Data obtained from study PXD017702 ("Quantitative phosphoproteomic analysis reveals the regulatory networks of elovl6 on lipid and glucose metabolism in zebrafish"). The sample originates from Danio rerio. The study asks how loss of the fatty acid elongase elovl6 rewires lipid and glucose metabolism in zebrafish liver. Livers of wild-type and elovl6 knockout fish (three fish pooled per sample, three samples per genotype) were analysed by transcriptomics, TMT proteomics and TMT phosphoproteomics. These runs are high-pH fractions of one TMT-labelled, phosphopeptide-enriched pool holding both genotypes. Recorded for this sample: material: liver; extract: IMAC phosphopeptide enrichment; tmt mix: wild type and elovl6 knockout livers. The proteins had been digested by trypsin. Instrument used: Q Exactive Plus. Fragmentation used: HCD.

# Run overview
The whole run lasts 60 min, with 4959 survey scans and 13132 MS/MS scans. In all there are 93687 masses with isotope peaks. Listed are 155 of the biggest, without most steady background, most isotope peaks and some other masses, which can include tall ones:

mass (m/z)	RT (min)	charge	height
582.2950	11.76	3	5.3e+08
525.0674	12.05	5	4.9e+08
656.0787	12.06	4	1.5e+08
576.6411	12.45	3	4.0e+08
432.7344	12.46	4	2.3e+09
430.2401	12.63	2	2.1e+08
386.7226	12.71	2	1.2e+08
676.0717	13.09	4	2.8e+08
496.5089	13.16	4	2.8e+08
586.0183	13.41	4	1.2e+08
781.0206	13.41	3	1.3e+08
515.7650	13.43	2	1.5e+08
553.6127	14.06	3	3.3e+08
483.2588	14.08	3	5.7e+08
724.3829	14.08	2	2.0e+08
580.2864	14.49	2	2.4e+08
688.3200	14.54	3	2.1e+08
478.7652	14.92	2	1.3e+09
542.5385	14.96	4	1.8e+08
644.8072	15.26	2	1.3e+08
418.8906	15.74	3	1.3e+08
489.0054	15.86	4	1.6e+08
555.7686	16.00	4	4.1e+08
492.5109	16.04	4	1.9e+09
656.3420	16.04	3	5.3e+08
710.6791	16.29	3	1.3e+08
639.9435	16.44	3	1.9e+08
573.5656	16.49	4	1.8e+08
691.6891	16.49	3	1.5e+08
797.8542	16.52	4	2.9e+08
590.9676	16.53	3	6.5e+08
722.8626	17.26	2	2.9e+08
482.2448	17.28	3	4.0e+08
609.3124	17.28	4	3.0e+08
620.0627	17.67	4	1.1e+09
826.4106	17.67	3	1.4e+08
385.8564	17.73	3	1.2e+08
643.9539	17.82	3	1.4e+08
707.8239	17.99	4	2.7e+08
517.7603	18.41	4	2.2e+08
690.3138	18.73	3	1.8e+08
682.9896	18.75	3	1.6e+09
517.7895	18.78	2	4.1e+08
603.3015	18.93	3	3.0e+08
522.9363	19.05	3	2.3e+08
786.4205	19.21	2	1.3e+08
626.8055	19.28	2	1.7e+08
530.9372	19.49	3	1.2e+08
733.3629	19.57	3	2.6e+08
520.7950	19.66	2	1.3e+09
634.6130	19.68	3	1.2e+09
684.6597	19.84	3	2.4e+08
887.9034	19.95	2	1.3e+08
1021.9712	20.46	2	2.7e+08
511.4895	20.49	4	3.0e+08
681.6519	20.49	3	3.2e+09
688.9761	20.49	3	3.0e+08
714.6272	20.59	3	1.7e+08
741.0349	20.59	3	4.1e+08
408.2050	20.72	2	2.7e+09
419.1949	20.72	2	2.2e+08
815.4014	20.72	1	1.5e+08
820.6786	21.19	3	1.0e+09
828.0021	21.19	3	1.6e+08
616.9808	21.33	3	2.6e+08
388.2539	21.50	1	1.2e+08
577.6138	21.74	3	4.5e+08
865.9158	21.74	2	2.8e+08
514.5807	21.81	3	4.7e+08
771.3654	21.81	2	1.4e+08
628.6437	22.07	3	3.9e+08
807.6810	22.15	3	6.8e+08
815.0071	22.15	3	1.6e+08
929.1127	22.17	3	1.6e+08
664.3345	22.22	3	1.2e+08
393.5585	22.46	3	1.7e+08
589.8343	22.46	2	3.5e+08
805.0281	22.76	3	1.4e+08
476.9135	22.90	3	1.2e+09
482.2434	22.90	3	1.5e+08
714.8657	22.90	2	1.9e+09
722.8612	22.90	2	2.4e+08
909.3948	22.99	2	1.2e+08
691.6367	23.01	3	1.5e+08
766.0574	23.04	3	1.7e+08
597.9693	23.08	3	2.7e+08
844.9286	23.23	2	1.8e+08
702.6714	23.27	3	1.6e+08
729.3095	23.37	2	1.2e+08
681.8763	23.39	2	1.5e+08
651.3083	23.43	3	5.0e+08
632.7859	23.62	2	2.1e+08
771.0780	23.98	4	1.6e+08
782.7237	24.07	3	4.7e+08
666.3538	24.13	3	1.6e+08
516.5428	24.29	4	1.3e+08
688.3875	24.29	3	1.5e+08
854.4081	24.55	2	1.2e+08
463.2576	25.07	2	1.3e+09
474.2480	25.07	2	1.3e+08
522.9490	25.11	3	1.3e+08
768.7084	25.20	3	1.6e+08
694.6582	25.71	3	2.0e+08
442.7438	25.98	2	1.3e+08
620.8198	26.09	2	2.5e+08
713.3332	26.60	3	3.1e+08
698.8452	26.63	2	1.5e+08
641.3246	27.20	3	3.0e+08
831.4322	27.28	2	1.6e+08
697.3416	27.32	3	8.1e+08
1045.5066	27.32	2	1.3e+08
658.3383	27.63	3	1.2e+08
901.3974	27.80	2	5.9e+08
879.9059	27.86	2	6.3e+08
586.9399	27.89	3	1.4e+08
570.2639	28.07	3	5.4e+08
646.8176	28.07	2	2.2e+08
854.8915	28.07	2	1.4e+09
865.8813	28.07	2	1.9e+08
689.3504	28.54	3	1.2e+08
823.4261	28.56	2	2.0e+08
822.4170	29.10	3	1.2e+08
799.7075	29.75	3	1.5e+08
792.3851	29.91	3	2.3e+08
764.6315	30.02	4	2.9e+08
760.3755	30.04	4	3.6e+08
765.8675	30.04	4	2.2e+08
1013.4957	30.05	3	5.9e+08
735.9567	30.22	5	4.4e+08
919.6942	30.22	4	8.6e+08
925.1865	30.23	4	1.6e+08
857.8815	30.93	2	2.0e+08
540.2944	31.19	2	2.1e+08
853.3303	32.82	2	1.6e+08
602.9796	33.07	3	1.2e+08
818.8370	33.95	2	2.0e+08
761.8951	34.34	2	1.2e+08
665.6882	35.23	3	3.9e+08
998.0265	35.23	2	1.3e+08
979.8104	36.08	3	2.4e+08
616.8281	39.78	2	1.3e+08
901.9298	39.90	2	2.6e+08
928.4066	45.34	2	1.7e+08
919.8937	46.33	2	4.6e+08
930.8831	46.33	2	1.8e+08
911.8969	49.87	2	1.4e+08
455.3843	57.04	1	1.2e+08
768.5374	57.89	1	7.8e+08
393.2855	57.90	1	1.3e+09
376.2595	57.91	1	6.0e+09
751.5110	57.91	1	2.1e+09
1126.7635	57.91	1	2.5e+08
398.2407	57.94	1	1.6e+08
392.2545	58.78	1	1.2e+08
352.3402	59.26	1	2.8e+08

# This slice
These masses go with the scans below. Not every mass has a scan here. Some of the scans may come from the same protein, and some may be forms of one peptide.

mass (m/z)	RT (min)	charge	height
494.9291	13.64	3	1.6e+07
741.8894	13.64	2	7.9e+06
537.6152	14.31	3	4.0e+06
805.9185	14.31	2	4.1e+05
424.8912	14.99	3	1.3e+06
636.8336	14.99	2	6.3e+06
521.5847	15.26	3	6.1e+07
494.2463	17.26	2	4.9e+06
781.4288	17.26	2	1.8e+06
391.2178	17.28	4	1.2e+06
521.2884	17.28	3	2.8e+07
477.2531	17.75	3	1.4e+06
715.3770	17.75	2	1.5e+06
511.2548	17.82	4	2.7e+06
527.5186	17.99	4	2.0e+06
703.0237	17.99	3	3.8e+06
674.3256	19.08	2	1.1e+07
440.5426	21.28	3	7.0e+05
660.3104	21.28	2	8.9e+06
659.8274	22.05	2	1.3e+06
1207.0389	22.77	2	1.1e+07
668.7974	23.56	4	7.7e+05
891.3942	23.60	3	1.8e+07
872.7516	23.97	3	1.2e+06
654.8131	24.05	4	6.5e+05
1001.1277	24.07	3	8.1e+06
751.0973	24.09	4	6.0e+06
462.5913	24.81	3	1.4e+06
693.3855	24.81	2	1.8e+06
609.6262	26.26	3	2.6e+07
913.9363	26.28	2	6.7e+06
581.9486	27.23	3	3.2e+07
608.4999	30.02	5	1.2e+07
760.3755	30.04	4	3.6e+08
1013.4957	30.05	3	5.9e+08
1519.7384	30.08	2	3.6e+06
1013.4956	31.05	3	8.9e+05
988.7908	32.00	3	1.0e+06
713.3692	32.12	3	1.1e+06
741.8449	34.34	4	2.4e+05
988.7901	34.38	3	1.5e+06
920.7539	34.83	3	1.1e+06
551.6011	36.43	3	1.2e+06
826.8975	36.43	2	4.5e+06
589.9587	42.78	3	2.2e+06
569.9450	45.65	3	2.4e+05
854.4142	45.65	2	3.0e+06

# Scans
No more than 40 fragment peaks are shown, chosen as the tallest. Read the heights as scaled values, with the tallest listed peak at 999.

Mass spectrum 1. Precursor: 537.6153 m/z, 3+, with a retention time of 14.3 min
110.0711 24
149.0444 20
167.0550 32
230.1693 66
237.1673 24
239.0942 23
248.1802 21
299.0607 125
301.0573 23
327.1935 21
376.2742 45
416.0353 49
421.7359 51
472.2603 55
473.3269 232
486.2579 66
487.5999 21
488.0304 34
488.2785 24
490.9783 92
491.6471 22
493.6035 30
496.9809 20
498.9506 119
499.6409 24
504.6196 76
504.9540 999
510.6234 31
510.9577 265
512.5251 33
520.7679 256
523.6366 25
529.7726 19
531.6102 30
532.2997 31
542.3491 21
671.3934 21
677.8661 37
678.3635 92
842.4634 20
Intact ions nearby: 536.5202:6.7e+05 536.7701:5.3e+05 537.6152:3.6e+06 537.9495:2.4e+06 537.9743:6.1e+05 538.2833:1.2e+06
Annotation: 376.2742 y1+, 473.3269 y2+, 237.1673 y2++, 842.4634 b6+, 421.7359 b6++, 486.2579 b7++, 542.3491 y3-H3PO4+, 671.3934 y4-H3PO4+, 520.7679 b8-H3PO4++, 504.9540 parent-H3PO4+++, 531.6102 parent-H2O+++, 230.1693 tag ion
Peptide: [TMT6plex]-RPSSANES[Phospho]PK[TMT6plex] (confidence 99%)

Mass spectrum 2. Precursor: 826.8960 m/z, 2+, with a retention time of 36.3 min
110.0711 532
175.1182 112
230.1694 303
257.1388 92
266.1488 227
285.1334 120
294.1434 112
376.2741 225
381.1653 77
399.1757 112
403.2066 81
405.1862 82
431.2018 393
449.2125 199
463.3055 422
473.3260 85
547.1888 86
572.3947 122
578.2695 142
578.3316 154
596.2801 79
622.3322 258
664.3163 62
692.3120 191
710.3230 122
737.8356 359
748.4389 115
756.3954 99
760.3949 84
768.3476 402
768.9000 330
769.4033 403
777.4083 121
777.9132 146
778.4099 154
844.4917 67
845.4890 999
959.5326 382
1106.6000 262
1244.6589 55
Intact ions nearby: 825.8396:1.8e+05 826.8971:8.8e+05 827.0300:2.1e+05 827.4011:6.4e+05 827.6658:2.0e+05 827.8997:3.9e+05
Annotation: 376.2741 y1+, 463.3055 y2+, 578.3316 y3+, 748.4389 y5+, 845.4890 y6+, 959.5326 y7+, 1106.6000 y8+, 622.3322 y9++, 547.1888 b4+, 449.2125 b4-H3PO4+, 596.2801 b5-H3PO4+, 710.3230 b6-H3PO4+, 777.9132 parent-H3PO4++, 257.1388 int HF-CO, 285.1334 int HF, 399.1757 int HFN, 110.0711 immonium H, 230.1694 tag ion, 778.4099 parent-H3PO4++ 13C
Peptide: [Acetyl]-T[Phospho]SVHFNPGLDSK[TMT6plex] (confidence 60%) or [Acetyl]-TS[Phospho]VHFNPGLDSK[TMT6plex] (confidence 40%)
The peaks do not settle the modification site.

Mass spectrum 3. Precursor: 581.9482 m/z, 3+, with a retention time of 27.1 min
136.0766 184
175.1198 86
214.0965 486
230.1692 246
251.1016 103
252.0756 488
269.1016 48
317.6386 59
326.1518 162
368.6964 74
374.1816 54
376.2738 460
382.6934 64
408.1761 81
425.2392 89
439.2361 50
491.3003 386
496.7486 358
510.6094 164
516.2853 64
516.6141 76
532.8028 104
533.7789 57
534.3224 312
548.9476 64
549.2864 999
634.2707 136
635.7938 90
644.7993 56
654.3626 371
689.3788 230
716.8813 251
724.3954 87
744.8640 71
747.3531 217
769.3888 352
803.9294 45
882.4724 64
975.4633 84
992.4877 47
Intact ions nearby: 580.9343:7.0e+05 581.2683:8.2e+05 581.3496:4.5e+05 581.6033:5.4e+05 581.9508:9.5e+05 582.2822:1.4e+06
Annotation: -
Peptide: no peptide assigned

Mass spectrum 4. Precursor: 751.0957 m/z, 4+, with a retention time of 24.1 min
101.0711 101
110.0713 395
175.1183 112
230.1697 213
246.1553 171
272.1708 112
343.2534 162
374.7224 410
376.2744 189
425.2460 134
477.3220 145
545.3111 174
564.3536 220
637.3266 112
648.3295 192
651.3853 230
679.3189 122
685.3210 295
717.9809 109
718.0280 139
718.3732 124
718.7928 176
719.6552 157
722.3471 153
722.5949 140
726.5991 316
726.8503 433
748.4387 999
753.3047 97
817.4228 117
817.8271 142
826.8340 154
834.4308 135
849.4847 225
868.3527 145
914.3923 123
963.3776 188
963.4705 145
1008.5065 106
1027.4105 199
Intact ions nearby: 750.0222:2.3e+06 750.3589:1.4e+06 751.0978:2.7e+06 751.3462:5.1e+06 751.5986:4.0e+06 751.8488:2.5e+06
Annotation: 376.2744 y1+, 477.3220 y2+, 564.3536 y3+, 651.3853 y4+, 748.4387 y5+, 374.7224 y5++, 849.4847 y6+, 425.2460 y6++, 545.3111 b3+, 817.4228 b6+, 718.7928 b11++, 826.8340 b13++, 963.3776 b16++, 1027.4105 b17++, 753.3047 b12-H2O++, 817.8271 b13-H2O++, 868.3527 b14-H2O++, 914.3923 b16-H3PO4++, 726.5991 parent-H3PO4++++, 101.0711 immonium Q, 110.0713 immonium H, 230.1697 tag ion, 726.8503 parent-H3PO4++++ 13C
Peptide: [TMT6plex]-SLDSGQHS[Phospho]GEESETGDQVTPSSTK[TMT6plex] (confidence 85%) or [TMT6plex]-SLDSGQHSGEES[Phospho]ETGDQVTPSSTK[TMT6plex] (confidence 10%)
The peaks do not settle the modification site.

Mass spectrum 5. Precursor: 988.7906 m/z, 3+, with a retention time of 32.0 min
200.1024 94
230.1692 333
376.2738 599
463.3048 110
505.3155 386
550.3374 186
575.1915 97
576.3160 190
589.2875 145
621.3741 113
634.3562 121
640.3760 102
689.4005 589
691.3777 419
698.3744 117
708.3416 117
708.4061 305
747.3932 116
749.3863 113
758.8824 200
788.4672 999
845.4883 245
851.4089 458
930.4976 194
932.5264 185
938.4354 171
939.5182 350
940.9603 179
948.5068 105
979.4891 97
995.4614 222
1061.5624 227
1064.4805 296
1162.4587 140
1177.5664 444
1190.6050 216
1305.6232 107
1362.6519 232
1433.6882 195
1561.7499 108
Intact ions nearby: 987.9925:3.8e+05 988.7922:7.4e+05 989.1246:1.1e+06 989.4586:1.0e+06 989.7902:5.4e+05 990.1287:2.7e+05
Annotation: 376.2738 y1+, 505.3155 y2+, 634.3562 y3+, 691.3777 y4+, 851.4089 y5+, 938.4354 y6+, 995.4614 y7+, 1162.4587 y8+, 576.3160 b4+, 689.4005 b5+, 788.4672 b6+, 845.4883 b7+, 932.5264 b8+, 1061.5624 b9+, 1190.6050 b10+, 1362.6519 b12+, 1433.6882 b13+, 1561.7499 b14+, 1064.4805 y8-H3PO4+, 1177.5664 y9-H3PO4+, 589.2875 y9-H3PO4++, 1305.6232 y10-H3PO4+, 200.1024 int AQ, 230.1692 tag ion
Peptide: [TMT6plex]-ASTSLVGSEEGDAQQLS[Phospho]GSC[Carbamidomethyl]GEEK[TMT6plex] (confidence 99%)

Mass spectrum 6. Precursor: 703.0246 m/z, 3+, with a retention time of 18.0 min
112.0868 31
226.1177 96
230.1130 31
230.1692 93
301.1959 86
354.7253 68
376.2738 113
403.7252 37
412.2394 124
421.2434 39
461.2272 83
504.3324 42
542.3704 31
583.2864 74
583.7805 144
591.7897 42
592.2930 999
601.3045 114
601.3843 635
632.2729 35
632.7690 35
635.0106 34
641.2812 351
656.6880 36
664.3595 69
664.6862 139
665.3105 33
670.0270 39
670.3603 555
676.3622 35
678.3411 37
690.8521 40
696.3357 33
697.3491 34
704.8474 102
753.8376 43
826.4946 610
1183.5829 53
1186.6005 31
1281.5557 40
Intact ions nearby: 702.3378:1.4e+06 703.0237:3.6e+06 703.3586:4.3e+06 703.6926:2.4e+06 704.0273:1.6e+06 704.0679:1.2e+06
Annotation: 376.2738 y1+, 504.3324 y2+, 601.3843 y3+, 301.1959 y3++, 826.4946 y5+, 1186.6005 y9+, 542.3704 b2+, 461.2272 b5++, 1281.5557 b9+, 641.2812 b9++, 753.8376 b11++, 354.7253 b4-H3PO4++, 412.2394 b5-H3PO4++, 1183.5829 b9-H3PO4+, 592.2930 b9-H3PO4++, 632.2729 b9-H2O++, 632.7690 b9-NH3++, 704.8474 b11-H3PO4++, 670.3603 parent-H3PO4+++, 697.3491 parent-NH3+++, 226.1177 int PQ, 112.0868 immonium R-NH3, 230.1692 tag ion
Peptide: [TMT6plex]-RRPS[Phospho]DGGMDPQPQK[TMT6plex] (confidence 99%)

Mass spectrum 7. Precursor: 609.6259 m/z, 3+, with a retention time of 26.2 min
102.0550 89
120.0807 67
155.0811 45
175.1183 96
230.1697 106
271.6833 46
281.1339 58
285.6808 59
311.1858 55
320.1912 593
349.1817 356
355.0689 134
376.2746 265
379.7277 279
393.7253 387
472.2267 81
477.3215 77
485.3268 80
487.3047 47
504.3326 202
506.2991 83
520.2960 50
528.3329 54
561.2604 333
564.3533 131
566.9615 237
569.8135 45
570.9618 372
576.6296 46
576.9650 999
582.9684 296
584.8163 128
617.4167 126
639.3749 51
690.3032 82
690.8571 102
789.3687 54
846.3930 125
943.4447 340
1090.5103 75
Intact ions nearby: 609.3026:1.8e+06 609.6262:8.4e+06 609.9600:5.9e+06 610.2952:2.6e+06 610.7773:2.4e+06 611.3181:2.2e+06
Annotation: 175.1183 y1+, 349.1817 y3+, 561.2604 y5+, 281.1339 y5++, 690.3032 y6+, 789.3687 y7+, 846.3930 y8+, 943.4447 y9+, 472.2267 y9++, 1090.5103 y10+, 285.6808 b3++, 639.3749 b4-H3PO4+, 320.1912 b4-H3PO4++, 393.7253 b5-H3PO4++, 520.2960 b8-H3PO4++, 584.8163 b9-H3PO4++, 690.8571 b11-H3PO4++, 576.9650 parent-H3PO4+++, 155.0811 int PG, 102.0550 immonium E, 120.0807 immonium F, 230.1697 tag ion
Peptide: [TMT6plex]-RPSS[Phospho]FPGVEPDSSR (confidence 95%)

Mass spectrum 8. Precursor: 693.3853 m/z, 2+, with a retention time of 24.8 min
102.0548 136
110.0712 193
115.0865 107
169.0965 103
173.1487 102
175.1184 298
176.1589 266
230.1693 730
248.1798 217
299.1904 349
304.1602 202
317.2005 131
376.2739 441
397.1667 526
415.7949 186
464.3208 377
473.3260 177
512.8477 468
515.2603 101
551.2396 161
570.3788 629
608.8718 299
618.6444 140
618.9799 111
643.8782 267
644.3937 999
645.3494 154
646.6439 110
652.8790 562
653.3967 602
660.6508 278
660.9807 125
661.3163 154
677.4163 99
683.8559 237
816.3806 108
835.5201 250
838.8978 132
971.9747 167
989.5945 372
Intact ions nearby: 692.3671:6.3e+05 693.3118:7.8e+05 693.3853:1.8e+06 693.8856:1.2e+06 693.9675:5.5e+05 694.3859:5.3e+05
Annotation: 376.2739 y1+, 473.3260 y2+, 570.3788 y3+, 835.5201 y6+, 989.5945 y8+, 397.1667 b1+, 551.2396 b3+, 816.3806 b6+, 644.3937 parent-H3PO4++, 230.1693 tag ion
Peptide: [TMT6plex]-S[Phospho]PGPPAPPK[TMT6plex] (confidence 99%)

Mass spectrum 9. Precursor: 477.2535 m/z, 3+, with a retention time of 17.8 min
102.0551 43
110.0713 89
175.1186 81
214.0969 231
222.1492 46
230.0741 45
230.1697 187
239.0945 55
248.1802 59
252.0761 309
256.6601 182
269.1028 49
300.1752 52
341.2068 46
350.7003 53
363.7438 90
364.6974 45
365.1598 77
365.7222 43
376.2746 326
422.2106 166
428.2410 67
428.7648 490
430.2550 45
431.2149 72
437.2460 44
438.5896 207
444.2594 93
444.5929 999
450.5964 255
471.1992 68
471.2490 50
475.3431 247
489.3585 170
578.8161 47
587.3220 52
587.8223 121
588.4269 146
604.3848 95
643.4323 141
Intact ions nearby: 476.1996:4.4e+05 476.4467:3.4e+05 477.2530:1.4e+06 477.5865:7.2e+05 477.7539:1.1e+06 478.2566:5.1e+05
Annotation: 376.2746 y1+, 489.3585 y2+, 604.3848 y3+, 222.1492 b2++, 471.1992 b6++, 256.6601 b3-H3PO4++, 300.1752 b4-H3PO4++, 364.6974 b5-H3PO4++, 422.2106 b6-H3PO4++, 444.5929 parent-H3PO4+++, 471.2490 parent-H2O+++, 102.0551 immonium E, 230.1697 tag ion
Peptide: [TMT6plex]-RGS[Phospho]SEDLK[TMT6plex] (confidence 90%) or [TMT6plex]-RGSS[Phospho]EDLK[TMT6plex] (confidence 10%)
The peaks do not settle the modification site.

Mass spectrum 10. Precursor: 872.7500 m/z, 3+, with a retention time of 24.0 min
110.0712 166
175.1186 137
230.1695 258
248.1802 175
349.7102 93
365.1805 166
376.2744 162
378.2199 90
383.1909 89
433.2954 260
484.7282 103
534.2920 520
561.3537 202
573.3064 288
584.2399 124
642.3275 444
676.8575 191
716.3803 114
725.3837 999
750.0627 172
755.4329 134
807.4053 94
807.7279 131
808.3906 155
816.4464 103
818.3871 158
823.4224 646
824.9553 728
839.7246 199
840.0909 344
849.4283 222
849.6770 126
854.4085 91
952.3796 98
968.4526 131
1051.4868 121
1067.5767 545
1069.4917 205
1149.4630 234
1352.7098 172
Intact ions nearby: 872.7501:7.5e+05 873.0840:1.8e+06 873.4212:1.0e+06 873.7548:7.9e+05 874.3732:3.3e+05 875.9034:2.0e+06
Annotation: 376.2744 y1+, 433.2954 y2+, 561.3537 y3+, 349.7102 y4++, 755.4329 y5+, 378.2199 y5++, 1067.5767 y9+, 534.2920 y9++, 1352.7098 y12+, 676.8575 y12++, 725.3837 y13++, 573.3064 b3+, 952.3796 b6+, 716.3803 y13-H2O++, 642.3275 b4-H3PO4+, 854.4085 b6-H3PO4+, 968.4526 b7-H3PO4+, 1069.4917 b8-H3PO4+, 1149.4630 b8-H2O+, 840.0909 parent-H3PO4+++, 383.1909 int TPPS, 110.0712 immonium H, 230.1695 tag ion
Peptide: [TMT6plex]-DLDS[Phospho]PDNTPPSTPSGAGHQGK[TMT6plex] (confidence 99%)

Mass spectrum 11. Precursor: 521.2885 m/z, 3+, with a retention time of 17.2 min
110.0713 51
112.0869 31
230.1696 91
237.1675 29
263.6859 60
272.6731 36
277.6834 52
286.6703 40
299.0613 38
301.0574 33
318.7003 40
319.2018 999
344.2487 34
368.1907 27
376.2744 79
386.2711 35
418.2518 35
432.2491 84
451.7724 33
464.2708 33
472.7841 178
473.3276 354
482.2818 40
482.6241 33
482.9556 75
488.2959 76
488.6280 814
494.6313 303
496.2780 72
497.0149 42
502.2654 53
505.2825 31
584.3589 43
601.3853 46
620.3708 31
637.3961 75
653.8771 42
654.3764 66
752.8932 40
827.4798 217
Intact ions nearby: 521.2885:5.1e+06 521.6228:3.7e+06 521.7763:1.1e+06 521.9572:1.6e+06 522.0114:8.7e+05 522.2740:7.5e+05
Annotation: 376.2744 y1+, 473.3276 y2+, 237.1675 y2++, 601.3853 y3+, 827.4798 y5+, 386.2711 b1+, 277.6834 b3++, 368.1907 b4++, 584.3589 y3-NH3+, 637.3961 b4-H3PO4+, 319.2018 b4-H3PO4++, 432.2491 b6-H3PO4++, 496.2780 b7-H3PO4++, 488.6280 parent-H3PO4+++, 112.0869 immonium R-NH3, 230.1696 tag ion
Peptide: [TMT6plex]-RPAT[Phospho]PEQPK[TMT6plex] (confidence 99%)

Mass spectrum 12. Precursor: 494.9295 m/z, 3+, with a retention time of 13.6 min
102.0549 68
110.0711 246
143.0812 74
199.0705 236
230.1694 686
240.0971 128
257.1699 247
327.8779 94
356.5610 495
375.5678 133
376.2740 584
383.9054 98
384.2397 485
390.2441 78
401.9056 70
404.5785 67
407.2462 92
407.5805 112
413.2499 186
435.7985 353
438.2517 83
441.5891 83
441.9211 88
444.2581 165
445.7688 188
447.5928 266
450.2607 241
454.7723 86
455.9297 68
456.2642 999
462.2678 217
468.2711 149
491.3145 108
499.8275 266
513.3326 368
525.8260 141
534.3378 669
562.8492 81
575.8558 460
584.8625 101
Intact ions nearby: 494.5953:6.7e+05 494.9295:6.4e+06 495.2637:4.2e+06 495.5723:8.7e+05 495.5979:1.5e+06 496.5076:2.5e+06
Annotation: 376.2740 y1+, 513.3326 y2+, 257.1699 y2++, 435.7985 y3++, 499.8275 y4++, 491.3145 y4-NH3++, 534.3378 y5-H3PO4++, 584.8625 y6-H3PO4++, 199.0705 b2-H2O+, 102.0549 a1+, 462.2678 parent-H3PO4+++, 110.0711 immonium H, 230.1694 tag ion
Peptide: [Acetyl]-SSTS[Phospho]QK[TMT6plex]HK[TMT6plex] (confidence 95%)

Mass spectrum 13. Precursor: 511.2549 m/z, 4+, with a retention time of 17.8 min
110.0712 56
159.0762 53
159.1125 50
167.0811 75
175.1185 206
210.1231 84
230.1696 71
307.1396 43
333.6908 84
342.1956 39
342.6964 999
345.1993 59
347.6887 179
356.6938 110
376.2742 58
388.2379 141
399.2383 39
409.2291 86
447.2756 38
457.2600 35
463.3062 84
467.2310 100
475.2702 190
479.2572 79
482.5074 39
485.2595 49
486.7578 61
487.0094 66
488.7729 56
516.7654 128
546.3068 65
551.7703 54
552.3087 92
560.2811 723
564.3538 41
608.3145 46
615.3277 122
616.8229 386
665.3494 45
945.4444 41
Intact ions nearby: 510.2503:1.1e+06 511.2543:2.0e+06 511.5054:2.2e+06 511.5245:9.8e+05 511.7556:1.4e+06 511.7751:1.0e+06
Annotation: 175.1185 y1+, 409.2291 y3+, 467.2310 y7++, 516.7654 y8++, 560.2811 y9++, 616.8229 y10++, 665.3494 y11++, 388.2379 b2+, 475.2702 b3+, 546.3068 b4+, 551.7703 y9-NH3++, 608.3145 y10-NH3++, 457.2600 b3-H2O+, 615.3277 b5-H3PO4+, 447.2756 a3+, 486.7578 parent-H3PO4++++, 159.0762 int AS, 110.0712 immonium H, 230.1696 tag ion, 487.0094 parent-H3PO4++++ 13C
Peptide: [TMT6plex]-SASAS[Phospho]PLSVC[Carbamidomethyl]AHRPHR (confidence 99%)

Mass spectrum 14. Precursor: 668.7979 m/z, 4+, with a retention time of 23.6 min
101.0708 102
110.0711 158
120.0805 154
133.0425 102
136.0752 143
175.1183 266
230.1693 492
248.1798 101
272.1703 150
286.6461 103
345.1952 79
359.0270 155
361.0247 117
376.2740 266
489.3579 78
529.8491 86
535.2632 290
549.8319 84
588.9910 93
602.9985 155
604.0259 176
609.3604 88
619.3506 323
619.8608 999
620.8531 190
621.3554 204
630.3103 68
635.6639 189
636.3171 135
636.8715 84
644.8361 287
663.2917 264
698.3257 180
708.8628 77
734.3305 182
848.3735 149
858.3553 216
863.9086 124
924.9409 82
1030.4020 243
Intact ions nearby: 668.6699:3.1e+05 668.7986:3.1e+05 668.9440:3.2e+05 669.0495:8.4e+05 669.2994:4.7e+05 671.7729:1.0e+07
Annotation: 175.1183 y1+, 535.2632 y4+, 698.3257 y5+, 858.3553 y6+, 1030.4020 y8+, 345.1952 b1+, 663.2917 b4+, 734.3305 b5+, 848.3735 b6+, 863.9086 y12-H3PO4++, 644.8361 b8-H3PO4++, 708.8628 b9-H3PO4++, 101.0708 immonium Q, 133.0425 immonium C(cam), 136.0752 immonium Y, 230.1693 tag ion
Peptide: [TMT6plex]-DTC[Carbamidomethyl]GANT[Phospho]K[TMT6plex]QQGDC[Carbamidomethyl]YSC[Carbamidomethyl]LR (confidence 99%)

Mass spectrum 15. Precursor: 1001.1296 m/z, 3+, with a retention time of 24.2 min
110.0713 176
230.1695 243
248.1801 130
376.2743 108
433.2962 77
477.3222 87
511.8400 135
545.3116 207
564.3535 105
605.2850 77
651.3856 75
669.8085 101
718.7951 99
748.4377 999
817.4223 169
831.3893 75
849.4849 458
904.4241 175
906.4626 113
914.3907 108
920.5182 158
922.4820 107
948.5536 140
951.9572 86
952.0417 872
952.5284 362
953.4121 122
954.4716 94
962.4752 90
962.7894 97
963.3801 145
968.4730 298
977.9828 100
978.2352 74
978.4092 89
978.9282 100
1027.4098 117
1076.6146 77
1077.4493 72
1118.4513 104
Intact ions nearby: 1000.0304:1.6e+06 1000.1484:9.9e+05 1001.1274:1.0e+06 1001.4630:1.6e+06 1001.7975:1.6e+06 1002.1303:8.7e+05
Same neutral mass as scan 4, at another charge and at about the same time. The peaks in common include that scan's b16++, b17++, y1+, y2+, y3+, y4+, y5+ and y6+.
Annotation: 376.2743 y1+, 477.3222 y2+, 564.3535 y3+, 651.3856 y4+, 748.4377 y5+, 849.4849 y6+, 948.5536 y7+, 1076.6146 y8+, 545.3116 b3+, 817.4223 b6+, 718.7951 b11++, 963.3801 b16++, 1027.4098 b17++, 605.2850 b10-H3PO4++, 669.8085 b11-H3PO4++, 914.3907 b16-H3PO4++, 968.4730 parent-H3PO4+++, 110.0713 immonium H, 230.1695 tag ion
Peptide: [TMT6plex]-SLDSGQHS[Phospho]GEESETGDQVTPSSTK[TMT6plex] (confidence 99%)

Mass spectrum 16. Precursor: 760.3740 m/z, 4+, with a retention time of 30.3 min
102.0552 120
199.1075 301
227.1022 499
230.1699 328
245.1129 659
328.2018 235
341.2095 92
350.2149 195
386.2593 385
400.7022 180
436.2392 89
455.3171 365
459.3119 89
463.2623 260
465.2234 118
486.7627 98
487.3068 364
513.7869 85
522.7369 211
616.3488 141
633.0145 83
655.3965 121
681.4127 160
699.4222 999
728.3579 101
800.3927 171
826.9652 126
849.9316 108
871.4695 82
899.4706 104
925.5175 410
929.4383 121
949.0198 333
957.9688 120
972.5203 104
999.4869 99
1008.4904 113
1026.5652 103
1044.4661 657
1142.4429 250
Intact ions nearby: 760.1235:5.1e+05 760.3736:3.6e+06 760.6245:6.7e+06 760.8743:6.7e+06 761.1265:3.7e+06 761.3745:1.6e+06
Annotation: 245.1129 y2+, 699.4222 y4+, 350.2149 y4++, 925.5175 y6+, 463.2623 y6++, 1026.5652 y7+, 513.7869 y7++, 949.0198 y13++, 633.0145 y13+++, 487.3068 b3+, 616.3488 b4+, 1142.4429 b8+, 227.1022 y2-H2O+, 681.4127 y4-H2O+, 341.2095 y4-H2O++, 826.9652 y11-H2O++, 800.3927 b6-H3PO4+, 929.4383 b7-H3PO4+, 1044.4661 b8-H3PO4+, 849.9316 b12-H3PO4++, 957.9688 b14-H3PO4++, 1008.4904 b15-H3PO4++, 459.3119 a3+, 199.1075 int TP, 455.3171 int PK[TMT6plex], 655.3965 int PEAK[TMT6plex], 871.4695 int PEAK[TMT6plex]SE, 102.0552 immonium E, 230.1699 tag ion
Peptide: [TMT6plex]-SGIES[Phospho]DEDPEAK[TMT6plex]SETPEPK[TMT6plex]PE (confidence 99%)

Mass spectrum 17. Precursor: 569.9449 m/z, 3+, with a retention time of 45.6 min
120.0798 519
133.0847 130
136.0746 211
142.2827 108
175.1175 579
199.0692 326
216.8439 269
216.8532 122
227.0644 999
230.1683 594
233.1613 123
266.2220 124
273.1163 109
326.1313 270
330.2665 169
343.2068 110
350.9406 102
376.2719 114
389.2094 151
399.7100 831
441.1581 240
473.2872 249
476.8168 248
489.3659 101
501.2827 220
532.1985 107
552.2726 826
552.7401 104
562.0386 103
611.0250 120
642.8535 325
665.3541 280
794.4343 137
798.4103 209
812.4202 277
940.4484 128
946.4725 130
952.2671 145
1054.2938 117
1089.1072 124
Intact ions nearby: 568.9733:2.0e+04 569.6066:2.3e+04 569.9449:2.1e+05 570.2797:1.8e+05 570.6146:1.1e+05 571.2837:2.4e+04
Annotation: 175.1175 y1+, 389.2094 y3+, 552.2726 y4+, 665.3541 y5+, 812.4202 y6+, 642.8535 y8++, 273.1163 y2-NH3+, 227.0644 b2-H3PO4+, 326.1313 b3-H3PO4+, 441.1581 b4-H3PO4+, 798.4103 b5-H3PO4+, 399.7100 b5-H3PO4++, 473.2872 int DK[TMT6plex], 120.0798 immonium F, 136.0746 immonium Y, 230.1683 tag ion
Peptide: [Acetyl]-S[Phospho]DVDK[TMT6plex]FLYVDR (confidence 99%)

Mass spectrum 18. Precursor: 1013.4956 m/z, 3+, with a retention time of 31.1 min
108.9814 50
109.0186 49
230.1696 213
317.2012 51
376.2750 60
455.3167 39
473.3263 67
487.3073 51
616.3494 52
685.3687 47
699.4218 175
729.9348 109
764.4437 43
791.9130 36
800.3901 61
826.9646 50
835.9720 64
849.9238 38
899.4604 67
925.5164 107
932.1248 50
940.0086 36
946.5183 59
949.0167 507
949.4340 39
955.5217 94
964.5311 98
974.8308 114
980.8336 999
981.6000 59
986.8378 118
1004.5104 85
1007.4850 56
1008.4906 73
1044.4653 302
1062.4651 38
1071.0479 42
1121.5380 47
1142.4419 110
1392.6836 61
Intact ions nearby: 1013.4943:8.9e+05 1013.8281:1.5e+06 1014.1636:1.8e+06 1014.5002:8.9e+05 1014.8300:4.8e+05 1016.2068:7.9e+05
The same neutral mass as scan 16, in a different charge state. Shared peaks include scan 16's b3+, b4+, b8+, y4+, y6+ and y13++.
Annotation: 699.4218 y4+, 925.5164 y6+, 835.9720 y11++, 949.0167 y13++, 1071.0479 y15++, 317.2012 b1+, 487.3073 b3+, 616.3494 b4+, 1142.4419 b8+, 826.9646 y11-H2O++, 940.0086 y13-H2O++, 685.3687 b5-H3PO4+, 800.3901 b6-H3PO4+, 1044.4653 b8-H3PO4+, 849.9238 b12-H3PO4++, 1008.4906 b15-H3PO4++, 1121.5380 b17-H3PO4++, 980.8336 parent-H3PO4+++, 1007.4850 parent-H2O+++, 455.3167 int PK[TMT6plex], 230.1696 tag ion
Peptide: [TMT6plex]-SGIES[Phospho]DEDPEAK[TMT6plex]SETPEPK[TMT6plex]PE (confidence 99%)

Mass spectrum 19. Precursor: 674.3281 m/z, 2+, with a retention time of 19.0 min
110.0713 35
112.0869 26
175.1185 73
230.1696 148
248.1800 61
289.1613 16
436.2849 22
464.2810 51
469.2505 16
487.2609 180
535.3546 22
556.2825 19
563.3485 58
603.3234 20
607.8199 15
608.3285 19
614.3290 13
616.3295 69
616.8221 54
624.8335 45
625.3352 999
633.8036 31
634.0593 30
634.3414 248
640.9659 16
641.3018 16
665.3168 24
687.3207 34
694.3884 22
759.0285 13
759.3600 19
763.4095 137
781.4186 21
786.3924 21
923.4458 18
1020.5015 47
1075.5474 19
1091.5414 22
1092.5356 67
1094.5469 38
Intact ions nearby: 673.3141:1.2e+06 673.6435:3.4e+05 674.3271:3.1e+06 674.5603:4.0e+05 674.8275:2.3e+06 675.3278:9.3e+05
Annotation: -
Peptide: unidentified

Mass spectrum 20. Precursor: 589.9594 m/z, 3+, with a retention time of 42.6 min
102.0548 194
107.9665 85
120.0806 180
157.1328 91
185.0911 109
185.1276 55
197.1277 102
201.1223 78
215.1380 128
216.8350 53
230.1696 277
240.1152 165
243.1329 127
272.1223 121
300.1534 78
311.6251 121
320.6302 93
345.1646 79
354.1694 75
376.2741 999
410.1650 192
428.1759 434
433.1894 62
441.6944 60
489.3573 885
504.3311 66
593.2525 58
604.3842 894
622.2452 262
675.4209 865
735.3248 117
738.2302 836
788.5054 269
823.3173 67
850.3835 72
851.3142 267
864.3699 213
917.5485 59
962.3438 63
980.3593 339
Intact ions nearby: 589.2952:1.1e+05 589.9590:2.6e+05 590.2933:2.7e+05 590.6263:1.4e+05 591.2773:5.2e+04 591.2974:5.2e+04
Annotation: -
Peptide: unassigned

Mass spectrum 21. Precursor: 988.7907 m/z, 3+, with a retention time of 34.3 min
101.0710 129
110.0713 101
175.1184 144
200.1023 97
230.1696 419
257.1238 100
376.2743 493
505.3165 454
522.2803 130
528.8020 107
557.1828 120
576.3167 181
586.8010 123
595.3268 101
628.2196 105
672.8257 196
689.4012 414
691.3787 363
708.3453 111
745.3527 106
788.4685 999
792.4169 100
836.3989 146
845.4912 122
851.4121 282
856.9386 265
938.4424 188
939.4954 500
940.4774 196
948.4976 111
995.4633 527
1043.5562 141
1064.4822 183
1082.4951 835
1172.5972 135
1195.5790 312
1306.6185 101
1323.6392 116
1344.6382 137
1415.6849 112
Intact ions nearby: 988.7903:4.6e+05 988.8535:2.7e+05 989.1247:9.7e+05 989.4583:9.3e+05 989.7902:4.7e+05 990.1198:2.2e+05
The same precursor as scan 5, but 2 min later. A modification may sit on another residue here, which would move the fragments between the two sites. The peaks in common include that scan's b6+, b7+, y1+, y2+, y4+, y5+, y6+ and y7+.
Annotation: 376.2743 y1+, 505.3165 y2+, 691.3787 y4+, 851.4121 y5+, 938.4424 y6+, 995.4633 y7+, 1082.4951 y8+, 1195.5790 y9+, 1323.6392 y10+, 576.3167 b4+, 689.4012 b5+, 788.4685 b6+, 845.4912 b7+, 1064.4822 y8-H2O+, 1306.6185 y10-NH3+, 1043.5562 b9-H3PO4+, 1172.5972 b10-H3PO4+, 1344.6382 b12-H3PO4+, 1415.6849 b13-H3PO4+, 200.1023 int AQ, 257.1238 int QQ, 101.0710 immonium Q, 230.1696 tag ion
Peptide: [TMT6plex]-ASTSLVGS[Phospho]EEGDAQQLSGSC[Carbamidomethyl]GEEK[TMT6plex] (confidence 99%)

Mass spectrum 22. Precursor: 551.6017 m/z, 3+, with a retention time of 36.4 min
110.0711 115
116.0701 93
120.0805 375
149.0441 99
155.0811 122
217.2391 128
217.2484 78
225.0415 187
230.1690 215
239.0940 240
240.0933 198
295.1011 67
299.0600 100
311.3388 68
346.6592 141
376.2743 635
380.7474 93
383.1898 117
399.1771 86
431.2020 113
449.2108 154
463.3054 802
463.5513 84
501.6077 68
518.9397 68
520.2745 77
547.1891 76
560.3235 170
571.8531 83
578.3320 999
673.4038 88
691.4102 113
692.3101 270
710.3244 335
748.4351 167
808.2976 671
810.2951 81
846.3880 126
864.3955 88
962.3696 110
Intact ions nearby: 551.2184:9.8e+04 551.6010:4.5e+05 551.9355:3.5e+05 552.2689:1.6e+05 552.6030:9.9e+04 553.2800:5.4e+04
Annotation: 376.2743 y1+, 463.3054 y2+, 578.3320 y3+, 691.4102 y4+, 748.4351 y5+, 547.1891 b4+, 808.2976 b6+, 962.3696 b8+, 560.3235 y3-H2O+, 673.4038 y4-H2O+, 449.2108 b4-H3PO4+, 710.3244 b6-H3PO4+, 864.3955 b8-H3PO4+, 116.0701 a1+, 518.9397 parent-H3PO4+++, 155.0811 int PG, 383.1898 int PGLD, 399.1771 int HFN, 110.0711 immonium H, 120.0805 immonium F, 230.1690 tag ion
Peptide: [Acetyl]-TS[Phospho]VHFNPGLDSK[TMT6plex] (confidence 55%) or [Acetyl]-T[Phospho]SVHFNPGLDSK[TMT6plex] (confidence 40%)
The peaks do not settle the modification site.

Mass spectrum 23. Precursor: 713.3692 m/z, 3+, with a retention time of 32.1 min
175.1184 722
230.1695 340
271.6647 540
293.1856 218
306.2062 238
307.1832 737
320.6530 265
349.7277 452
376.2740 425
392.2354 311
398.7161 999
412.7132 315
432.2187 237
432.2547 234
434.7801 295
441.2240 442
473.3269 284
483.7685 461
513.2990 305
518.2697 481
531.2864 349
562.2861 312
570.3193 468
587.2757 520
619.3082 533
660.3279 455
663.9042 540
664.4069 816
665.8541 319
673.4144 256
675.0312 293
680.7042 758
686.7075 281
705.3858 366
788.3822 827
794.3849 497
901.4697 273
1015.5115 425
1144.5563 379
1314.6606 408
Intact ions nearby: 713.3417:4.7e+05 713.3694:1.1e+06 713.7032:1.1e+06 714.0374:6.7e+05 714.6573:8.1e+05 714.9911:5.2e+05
Annotation: 175.1184 y1+, 432.2187 y3+, 531.2864 y4+, 660.3279 y5+, 788.3822 y6+, 901.4697 y7+, 1015.5115 y8+, 1144.5563 y9+, 1314.6606 y11+, 320.6530 b3++, 412.7132 b5++, 441.2240 b6++, 562.2861 b8++, 619.3082 b9++, 271.6647 b3-H3PO4++, 307.1832 b4-H3PO4++, 392.2354 b6-H3PO4++, 513.2990 b8-H3PO4++, 570.3193 b9-H3PO4++, 680.7042 parent-H3PO4+++, 230.1695 tag ion
Peptide: [TMT6plex]-RSS[Phospho]AIGIENIQEVQER (confidence 75%) or [TMT6plex]-RS[Phospho]SAIGIENIQEVQER (confidence 15%)
The peaks do not settle the modification site.

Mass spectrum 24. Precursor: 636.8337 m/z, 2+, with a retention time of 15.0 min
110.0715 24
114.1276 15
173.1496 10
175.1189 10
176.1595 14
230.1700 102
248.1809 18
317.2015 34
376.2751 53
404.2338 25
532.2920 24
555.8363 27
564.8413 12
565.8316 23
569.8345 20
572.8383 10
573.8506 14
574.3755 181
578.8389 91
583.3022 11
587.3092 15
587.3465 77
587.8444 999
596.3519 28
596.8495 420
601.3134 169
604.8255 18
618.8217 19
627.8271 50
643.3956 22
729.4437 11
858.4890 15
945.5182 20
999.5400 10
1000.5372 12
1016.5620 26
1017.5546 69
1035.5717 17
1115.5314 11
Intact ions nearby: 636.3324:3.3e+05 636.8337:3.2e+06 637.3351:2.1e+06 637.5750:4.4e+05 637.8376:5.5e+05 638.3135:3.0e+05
Annotation: 376.2751 y1+, 574.3755 y3+, 317.2015 b1+, 404.2338 b2+, 532.2920 b3+, 643.3956 y4-H3PO4+, 858.4890 y6-H3PO4+, 601.3134 b4-H3PO4+, 587.8444 parent-H3PO4++, 627.8271 parent-H2O++, 230.1700 tag ion
Peptide: [TMT6plex]-SSQS[Phospho]PTK[TMT6plex] (confidence 55%)

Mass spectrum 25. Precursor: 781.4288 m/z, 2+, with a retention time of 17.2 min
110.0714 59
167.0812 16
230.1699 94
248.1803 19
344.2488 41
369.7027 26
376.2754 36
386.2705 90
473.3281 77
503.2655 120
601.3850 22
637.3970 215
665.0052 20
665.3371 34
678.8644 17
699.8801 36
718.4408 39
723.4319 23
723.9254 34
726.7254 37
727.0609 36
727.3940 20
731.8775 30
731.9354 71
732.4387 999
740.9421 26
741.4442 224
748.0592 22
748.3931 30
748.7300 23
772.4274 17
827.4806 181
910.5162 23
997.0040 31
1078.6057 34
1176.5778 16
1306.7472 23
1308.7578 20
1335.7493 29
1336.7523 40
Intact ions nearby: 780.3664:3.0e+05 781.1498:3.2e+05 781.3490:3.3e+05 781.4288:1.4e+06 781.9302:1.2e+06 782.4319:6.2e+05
The same neutral mass as scan 11, in a different charge state and at about the same time. Recurring here: scan 11's b1+, y1+, y2+, y3+ and y5+.
Annotation: 376.2754 y1+, 473.3281 y2+, 601.3850 y3+, 827.4806 y5+, 1176.5778 y8+, 386.2705 b1+, 910.5162 y6-H3PO4+, 1078.6057 y8-H3PO4+, 637.3970 b4-H3PO4+, 732.4387 parent-H3PO4++, 772.4274 parent-H2O++, 230.1699 tag ion
Peptide: [TMT6plex]-RPAT[Phospho]PEQPK[TMT6plex] (confidence 99%)

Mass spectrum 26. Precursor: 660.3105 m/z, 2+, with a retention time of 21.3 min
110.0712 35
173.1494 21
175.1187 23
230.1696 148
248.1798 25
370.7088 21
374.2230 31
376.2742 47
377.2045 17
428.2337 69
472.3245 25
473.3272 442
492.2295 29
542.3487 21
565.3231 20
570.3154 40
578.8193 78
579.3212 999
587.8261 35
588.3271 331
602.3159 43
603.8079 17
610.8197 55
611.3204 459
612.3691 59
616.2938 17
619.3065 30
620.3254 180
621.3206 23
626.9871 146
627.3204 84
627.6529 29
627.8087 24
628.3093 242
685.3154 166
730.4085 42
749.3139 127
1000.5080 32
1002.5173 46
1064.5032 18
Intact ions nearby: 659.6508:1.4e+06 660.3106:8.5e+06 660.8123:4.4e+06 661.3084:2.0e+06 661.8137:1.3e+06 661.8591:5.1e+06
Annotation: 376.2742 y1+, 473.3272 y2+, 377.2045 b1+, 492.2295 b2+, 542.3487 y3-H3PO4+, 730.4085 y5-H3PO4+, 428.2337 b2-CH4SO+, 616.2938 b4-CH4SO+, 749.3139 b5-H3PO4+, 611.3204 parent-H3PO4++, 628.3093 parent-CH4SO++, 230.1696 tag ion
Peptide: [TMT6plex]-M[Oxidation]DGMS[Phospho]PK[TMT6plex] (confidence 99%)

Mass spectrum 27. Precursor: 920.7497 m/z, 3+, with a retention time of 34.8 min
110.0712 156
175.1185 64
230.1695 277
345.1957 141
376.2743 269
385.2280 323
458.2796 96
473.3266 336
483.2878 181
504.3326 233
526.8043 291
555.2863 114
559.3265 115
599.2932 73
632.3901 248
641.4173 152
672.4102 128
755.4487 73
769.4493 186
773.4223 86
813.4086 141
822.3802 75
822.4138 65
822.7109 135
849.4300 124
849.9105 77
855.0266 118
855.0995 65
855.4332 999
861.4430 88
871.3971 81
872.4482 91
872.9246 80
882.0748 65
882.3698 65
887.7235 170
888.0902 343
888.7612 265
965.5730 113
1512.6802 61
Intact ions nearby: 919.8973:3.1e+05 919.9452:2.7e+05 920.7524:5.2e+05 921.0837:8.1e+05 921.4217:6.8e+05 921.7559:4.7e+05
Annotation: 376.2743 y1+, 504.3326 y2+, 632.3901 y3+, 769.4493 y4+, 385.2280 y4++, 965.5730 y6+, 483.2878 y6++, 526.8043 y7++, 345.1957 b1+, 458.2796 b2+, 559.3265 b3+, 672.4102 b4+, 755.4487 b5-H3PO4+, 888.0902 parent-H3PO4+++, 110.0712 immonium H, 230.1695 tag ion
Peptide: [TMT6plex]-DITLT[Phospho]S[Phospho]DEEAEDSPVHQQK[TMT6plex] (confidence 55%) or [TMT6plex]-DITLTS[Phospho]DEEAEDS[Phospho]PVHQQK[TMT6plex] (confidence 25%) or [TMT6plex]-DITLT[Phospho]SDEEAEDS[Phospho]PVHQQK[TMT6plex] (confidence 15%)
The peaks do not settle the modification site.

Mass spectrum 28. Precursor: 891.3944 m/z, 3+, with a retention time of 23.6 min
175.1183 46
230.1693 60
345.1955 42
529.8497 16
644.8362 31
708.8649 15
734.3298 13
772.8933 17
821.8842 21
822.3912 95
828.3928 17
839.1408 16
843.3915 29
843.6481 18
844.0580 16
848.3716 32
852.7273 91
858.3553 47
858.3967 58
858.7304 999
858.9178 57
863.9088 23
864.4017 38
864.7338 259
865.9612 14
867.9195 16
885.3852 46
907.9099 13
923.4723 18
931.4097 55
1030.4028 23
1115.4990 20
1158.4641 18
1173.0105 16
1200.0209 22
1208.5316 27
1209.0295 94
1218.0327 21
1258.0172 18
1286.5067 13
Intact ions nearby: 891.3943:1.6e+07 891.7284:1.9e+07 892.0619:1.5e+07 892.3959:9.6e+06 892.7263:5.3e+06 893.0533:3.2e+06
The same neutral mass as scan 14, in a different charge state and at about the same time. Recurring here: scan 14's b1+, b5+, b6+, y1+, y6+ and y8+.
Annotation: 175.1183 y1+, 858.3553 y6+, 1030.4028 y8+, 1158.4641 y9+, 822.3912 y11++, 345.1955 b1+, 734.3298 b5+, 848.3716 b6+, 821.8842 b10++, 907.9099 b12++, 863.9088 y12-H3PO4++, 1115.4990 y17-H3PO4++, 931.4097 b7-H3PO4+, 644.8362 b8-H3PO4++, 708.8649 b9-H3PO4++, 772.8933 b10-H3PO4++, 858.9178 b12-H3PO4++, 858.7304 parent-H3PO4+++, 885.3852 parent-H2O+++, 230.1693 tag ion
Peptide: [TMT6plex]-DTC[Carbamidomethyl]GANT[Phospho]K[TMT6plex]QQGDC[Carbamidomethyl]YSC[Carbamidomethyl]LR (confidence 99%)

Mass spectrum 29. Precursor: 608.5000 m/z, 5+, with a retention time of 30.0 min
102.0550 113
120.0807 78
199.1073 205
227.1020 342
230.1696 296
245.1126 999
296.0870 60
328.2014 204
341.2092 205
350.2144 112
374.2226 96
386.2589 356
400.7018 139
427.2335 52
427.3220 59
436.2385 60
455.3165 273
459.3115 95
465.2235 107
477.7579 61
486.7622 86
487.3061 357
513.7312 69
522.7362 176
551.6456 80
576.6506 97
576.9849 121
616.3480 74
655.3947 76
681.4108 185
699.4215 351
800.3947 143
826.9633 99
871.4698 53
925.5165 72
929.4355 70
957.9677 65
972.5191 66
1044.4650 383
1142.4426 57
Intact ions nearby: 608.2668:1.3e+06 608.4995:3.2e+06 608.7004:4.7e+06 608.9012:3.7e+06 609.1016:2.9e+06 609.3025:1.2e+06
Same neutral mass as scan 18, in a different charge state. The peaks in common include scan 18's b3+, b4+, b8+, y4+ and y6+.
Annotation: 245.1126 y2+, 699.4215 y4+, 350.2144 y4++, 925.5165 y6+, 374.2226 b2+, 487.3061 b3+, 616.3480 b4+, 1142.4426 b8+, 227.1020 y2-H2O+, 681.4108 y4-H2O+, 341.2092 y4-H2O++, 826.9633 y11-H2O++, 800.3947 b6-H3PO4+, 929.4355 b7-H3PO4+, 1044.4650 b8-H3PO4+, 957.9677 b14-H3PO4++, 459.3115 a3+, 199.1073 int TP, 427.3220 int PK[TMT6plex]-CO, 455.3165 int PK[TMT6plex], 655.3947 int PEAK[TMT6plex], 871.4698 int PEAK[TMT6plex]SE, 102.0550 immonium E, 230.1696 tag ion
Peptide: [TMT6plex]-SGIES[Phospho]DEDPEAK[TMT6plex]SETPEPK[TMT6plex]PE (confidence 99%)

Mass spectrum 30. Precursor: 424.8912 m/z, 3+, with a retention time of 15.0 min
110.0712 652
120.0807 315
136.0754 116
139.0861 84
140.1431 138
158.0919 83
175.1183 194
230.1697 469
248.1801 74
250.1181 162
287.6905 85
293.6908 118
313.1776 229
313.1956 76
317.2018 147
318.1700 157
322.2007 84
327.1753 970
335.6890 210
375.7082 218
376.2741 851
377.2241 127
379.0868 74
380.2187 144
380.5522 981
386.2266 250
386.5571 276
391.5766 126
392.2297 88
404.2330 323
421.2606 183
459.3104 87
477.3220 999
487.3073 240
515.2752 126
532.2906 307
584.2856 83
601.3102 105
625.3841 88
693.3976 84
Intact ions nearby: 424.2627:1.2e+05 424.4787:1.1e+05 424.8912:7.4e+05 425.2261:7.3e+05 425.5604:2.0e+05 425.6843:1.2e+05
Annotation: 376.2741 y1+, 477.3220 y2+, 287.6905 y3++, 317.2018 b1+, 404.2330 b2+, 532.2906 b3+, 459.3104 y2-H2O+, 322.2007 y4-H3PO4++, 386.2266 b2-H2O+, 601.3102 b4-H3PO4+, 392.2297 parent-H3PO4+++, 230.1697 tag ion
Peptide: [TMT6plex]-SSQS[Phospho]PTK[TMT6plex] (confidence 90%)

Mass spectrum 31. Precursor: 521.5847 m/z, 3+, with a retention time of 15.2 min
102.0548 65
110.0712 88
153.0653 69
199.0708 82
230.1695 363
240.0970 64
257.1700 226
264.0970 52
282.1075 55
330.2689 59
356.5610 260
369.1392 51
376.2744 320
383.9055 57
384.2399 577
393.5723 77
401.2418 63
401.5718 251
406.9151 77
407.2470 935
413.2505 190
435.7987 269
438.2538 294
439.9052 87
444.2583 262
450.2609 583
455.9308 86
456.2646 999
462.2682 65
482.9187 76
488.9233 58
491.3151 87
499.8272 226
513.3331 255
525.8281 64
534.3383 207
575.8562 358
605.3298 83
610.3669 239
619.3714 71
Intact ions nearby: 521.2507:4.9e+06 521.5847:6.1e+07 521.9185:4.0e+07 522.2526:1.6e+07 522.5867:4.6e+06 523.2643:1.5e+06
Annotation: 376.2744 y1+, 513.3331 y2+, 257.1700 y2++, 435.7987 y3++, 499.8272 y4++, 491.3151 y4-NH3++, 534.3383 y5-H3PO4++, 199.0708 b2-H3PO4+, 488.9233 parent-H3PO4+++, 110.0712 immonium H, 230.1695 tag ion
Peptide: [Acetyl]-S[Phospho]STS[Phospho]QK[TMT6plex]HK[TMT6plex] (confidence 45%) or [Acetyl]-SS[Phospho]TS[Phospho]QK[TMT6plex]HK[TMT6plex] (confidence 40%) or [Acetyl]-SST[Phospho]S[Phospho]QK[TMT6plex]HK[TMT6plex] (confidence 10%)
The peaks do not settle the modification site.

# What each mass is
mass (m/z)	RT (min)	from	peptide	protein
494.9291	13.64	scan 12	[Acetyl]-SSTS[Phospho]QK[TMT6plex]HK[TMT6plex]	banf1
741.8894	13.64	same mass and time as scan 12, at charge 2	[Acetyl]-SSTS[Phospho]QK[TMT6plex]HK[TMT6plex]	banf1
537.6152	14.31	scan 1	[TMT6plex]-RPSSANES[Phospho]PK[TMT6plex]	mllt1b
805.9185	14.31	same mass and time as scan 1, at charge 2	[TMT6plex]-RPSSANES[Phospho]PK[TMT6plex]	mllt1b
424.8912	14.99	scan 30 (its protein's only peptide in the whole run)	[TMT6plex]-SSQS[Phospho]PTK[TMT6plex]	lrch3 (rests on one peptide)
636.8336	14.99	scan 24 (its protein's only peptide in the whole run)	[TMT6plex]-SSQS[Phospho]PTK[TMT6plex] (uncertain)	lrch3, if the peptide is right (rests on one peptide)
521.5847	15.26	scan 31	[Acetyl]-S[Phospho]STS[Phospho]QK[TMT6plex]HK[TMT6plex] (site uncertain)	banf1
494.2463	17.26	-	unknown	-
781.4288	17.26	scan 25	[TMT6plex]-RPAT[Phospho]PEQPK[TMT6plex]	map7d1a
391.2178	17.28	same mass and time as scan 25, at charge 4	[TMT6plex]-RPAT[Phospho]PEQPK[TMT6plex]	map7d1a
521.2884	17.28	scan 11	[TMT6plex]-RPAT[Phospho]PEQPK[TMT6plex]	map7d1a
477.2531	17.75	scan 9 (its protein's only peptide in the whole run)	[TMT6plex]-RGS[Phospho]SEDLK[TMT6plex] (site uncertain)	si:dkey-172j4.3 (rests on one peptide)
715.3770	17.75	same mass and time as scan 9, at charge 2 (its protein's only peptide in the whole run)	[TMT6plex]-RGS[Phospho]SEDLK[TMT6plex] (site uncertain)	si:dkey-172j4.3 (rests on one peptide)
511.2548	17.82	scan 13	[TMT6plex]-SASAS[Phospho]PLSVC[Carbamidomethyl]AHRPHR	map7d1a
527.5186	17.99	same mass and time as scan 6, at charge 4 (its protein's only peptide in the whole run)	[TMT6plex]-RRPS[Phospho]DGGMDPQPQK[TMT6plex]	tcf3b (rests on one peptide)
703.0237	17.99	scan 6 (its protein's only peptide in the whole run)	[TMT6plex]-RRPS[Phospho]DGGMDPQPQK[TMT6plex]	tcf3b (rests on one peptide)
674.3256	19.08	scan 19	unknown	-
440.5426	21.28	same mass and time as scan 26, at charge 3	[TMT6plex]-M[Oxidation]DGMS[Phospho]PK[TMT6plex]	mllt1b
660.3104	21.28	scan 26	[TMT6plex]-M[Oxidation]DGMS[Phospho]PK[TMT6plex]	mllt1b
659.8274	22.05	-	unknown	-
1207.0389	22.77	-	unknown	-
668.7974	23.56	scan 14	[TMT6plex]-DTC[Carbamidomethyl]GANT[Phospho]K[TMT6plex]QQGDC[Carbamidomethyl]YSC[Carbamidomethyl]LR	banf1
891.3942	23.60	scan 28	[TMT6plex]-DTC[Carbamidomethyl]GANT[Phospho]K[TMT6plex]QQGDC[Carbamidomethyl]YSC[Carbamidomethyl]LR	banf1
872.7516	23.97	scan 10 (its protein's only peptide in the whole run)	[TMT6plex]-DLDS[Phospho]PDNTPPSTPSGAGHQGK[TMT6plex]	supt3h (rests on one peptide)
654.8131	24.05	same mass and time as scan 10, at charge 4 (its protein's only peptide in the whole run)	[TMT6plex]-DLDS[Phospho]PDNTPPSTPSGAGHQGK[TMT6plex]	supt3h (rests on one peptide)
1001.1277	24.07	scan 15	[TMT6plex]-SLDSGQHS[Phospho]GEESETGDQVTPSSTK[TMT6plex]	plekho2
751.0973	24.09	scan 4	[TMT6plex]-SLDSGQHS[Phospho]GEESETGDQVTPSSTK[TMT6plex] (site uncertain)	plekho2
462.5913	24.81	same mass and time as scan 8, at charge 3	[TMT6plex]-S[Phospho]PGPPAPPK[TMT6plex]	plekho2
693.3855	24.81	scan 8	[TMT6plex]-S[Phospho]PGPPAPPK[TMT6plex]	plekho2
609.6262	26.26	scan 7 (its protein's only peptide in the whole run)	[TMT6plex]-RPSS[Phospho]FPGVEPDSSR	Uncharacterized protein isoform X1 (A0AC58JKZ7) (rests on one peptide)
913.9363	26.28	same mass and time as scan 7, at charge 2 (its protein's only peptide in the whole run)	[TMT6plex]-RPSS[Phospho]FPGVEPDSSR	Uncharacterized protein isoform X1 (A0AC58JKZ7) (rests on one peptide)
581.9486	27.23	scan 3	unknown	-
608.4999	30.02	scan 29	[TMT6plex]-SGIES[Phospho]DEDPEAK[TMT6plex]SETPEPK[TMT6plex]PE	myh9b
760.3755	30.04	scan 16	[TMT6plex]-SGIES[Phospho]DEDPEAK[TMT6plex]SETPEPK[TMT6plex]PE	myh9b
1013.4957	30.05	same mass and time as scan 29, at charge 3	[TMT6plex]-SGIES[Phospho]DEDPEAK[TMT6plex]SETPEPK[TMT6plex]PE	myh9b
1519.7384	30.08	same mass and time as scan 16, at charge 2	[TMT6plex]-SGIES[Phospho]DEDPEAK[TMT6plex]SETPEPK[TMT6plex]PE	myh9b
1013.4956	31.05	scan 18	[TMT6plex]-SGIES[Phospho]DEDPEAK[TMT6plex]SETPEPK[TMT6plex]PE	myh9b
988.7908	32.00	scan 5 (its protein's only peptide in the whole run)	[TMT6plex]-ASTSLVGSEEGDAQQLS[Phospho]GSC[Carbamidomethyl]GEEK[TMT6plex]	dis3l2 (rests on one peptide)
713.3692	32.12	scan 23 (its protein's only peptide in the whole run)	[TMT6plex]-RSS[Phospho]AIGIENIQEVQER (site uncertain)	rap1gapb (rests on one peptide)
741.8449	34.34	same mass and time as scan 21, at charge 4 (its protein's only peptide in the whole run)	[TMT6plex]-ASTSLVGS[Phospho]EEGDAQQLSGSC[Carbamidomethyl]GEEK[TMT6plex]	dis3l2 (rests on one peptide)
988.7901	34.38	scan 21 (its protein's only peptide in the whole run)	[TMT6plex]-ASTSLVGS[Phospho]EEGDAQQLSGSC[Carbamidomethyl]GEEK[TMT6plex]	dis3l2 (rests on one peptide)
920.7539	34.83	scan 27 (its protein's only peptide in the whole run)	[TMT6plex]-DITLT[Phospho]S[Phospho]DEEAEDSPVHQQK[TMT6plex] (site uncertain)	rabl6a (rests on one peptide)
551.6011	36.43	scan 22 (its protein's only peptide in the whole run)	[Acetyl]-TS[Phospho]VHFNPGLDSK[TMT6plex] (site uncertain)	tpte (rests on one peptide)
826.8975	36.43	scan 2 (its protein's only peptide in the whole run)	[Acetyl]-T[Phospho]SVHFNPGLDSK[TMT6plex] (site uncertain)	tpte (rests on one peptide)
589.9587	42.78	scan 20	unknown	-
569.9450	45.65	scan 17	[Acetyl]-S[Phospho]DVDK[TMT6plex]FLYVDR	myh9b
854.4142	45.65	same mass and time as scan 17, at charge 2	[Acetyl]-S[Phospho]DVDK[TMT6plex]FLYVDR	myh9b

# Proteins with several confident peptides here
- Scans 1 and 26: 2 peptides of MLLT1 super elongation complex subunit b isoform X1 (mllt1b, A0A8M2BIJ1). These scans cover residues 276-282 and 299-308 of its 573 residues.
- Scans 4, 8 and 15: 2 peptides of Pleckstrin homology domain-containing family O member 2 (plekho2, A0ACD6B5N8). These scans cover residues 420-428 and 495-518 of its 684 residues.
- Scans 11, 13 and 25: 2 peptides of MAP7 domain-containing protein 1a isoform X1 (map7d1a, A0AB32T9H0). These scans cover residues 292-307 and 442-450 of its 785 residues.
- Scans 12, 14, 28 and 31: 2 peptides of Barrier-to-autointegration factor (banf1, Q6P026). These scans cover residues 2-9 and 66-83 of its 90 residues.
- Scans 16, 17, 18 and 29: 2 peptides of Myosin-9 isoform X1 (myh9b, A0AC58J082). These scans cover residues 2-12 and 1940-1960 of its 1960 residues.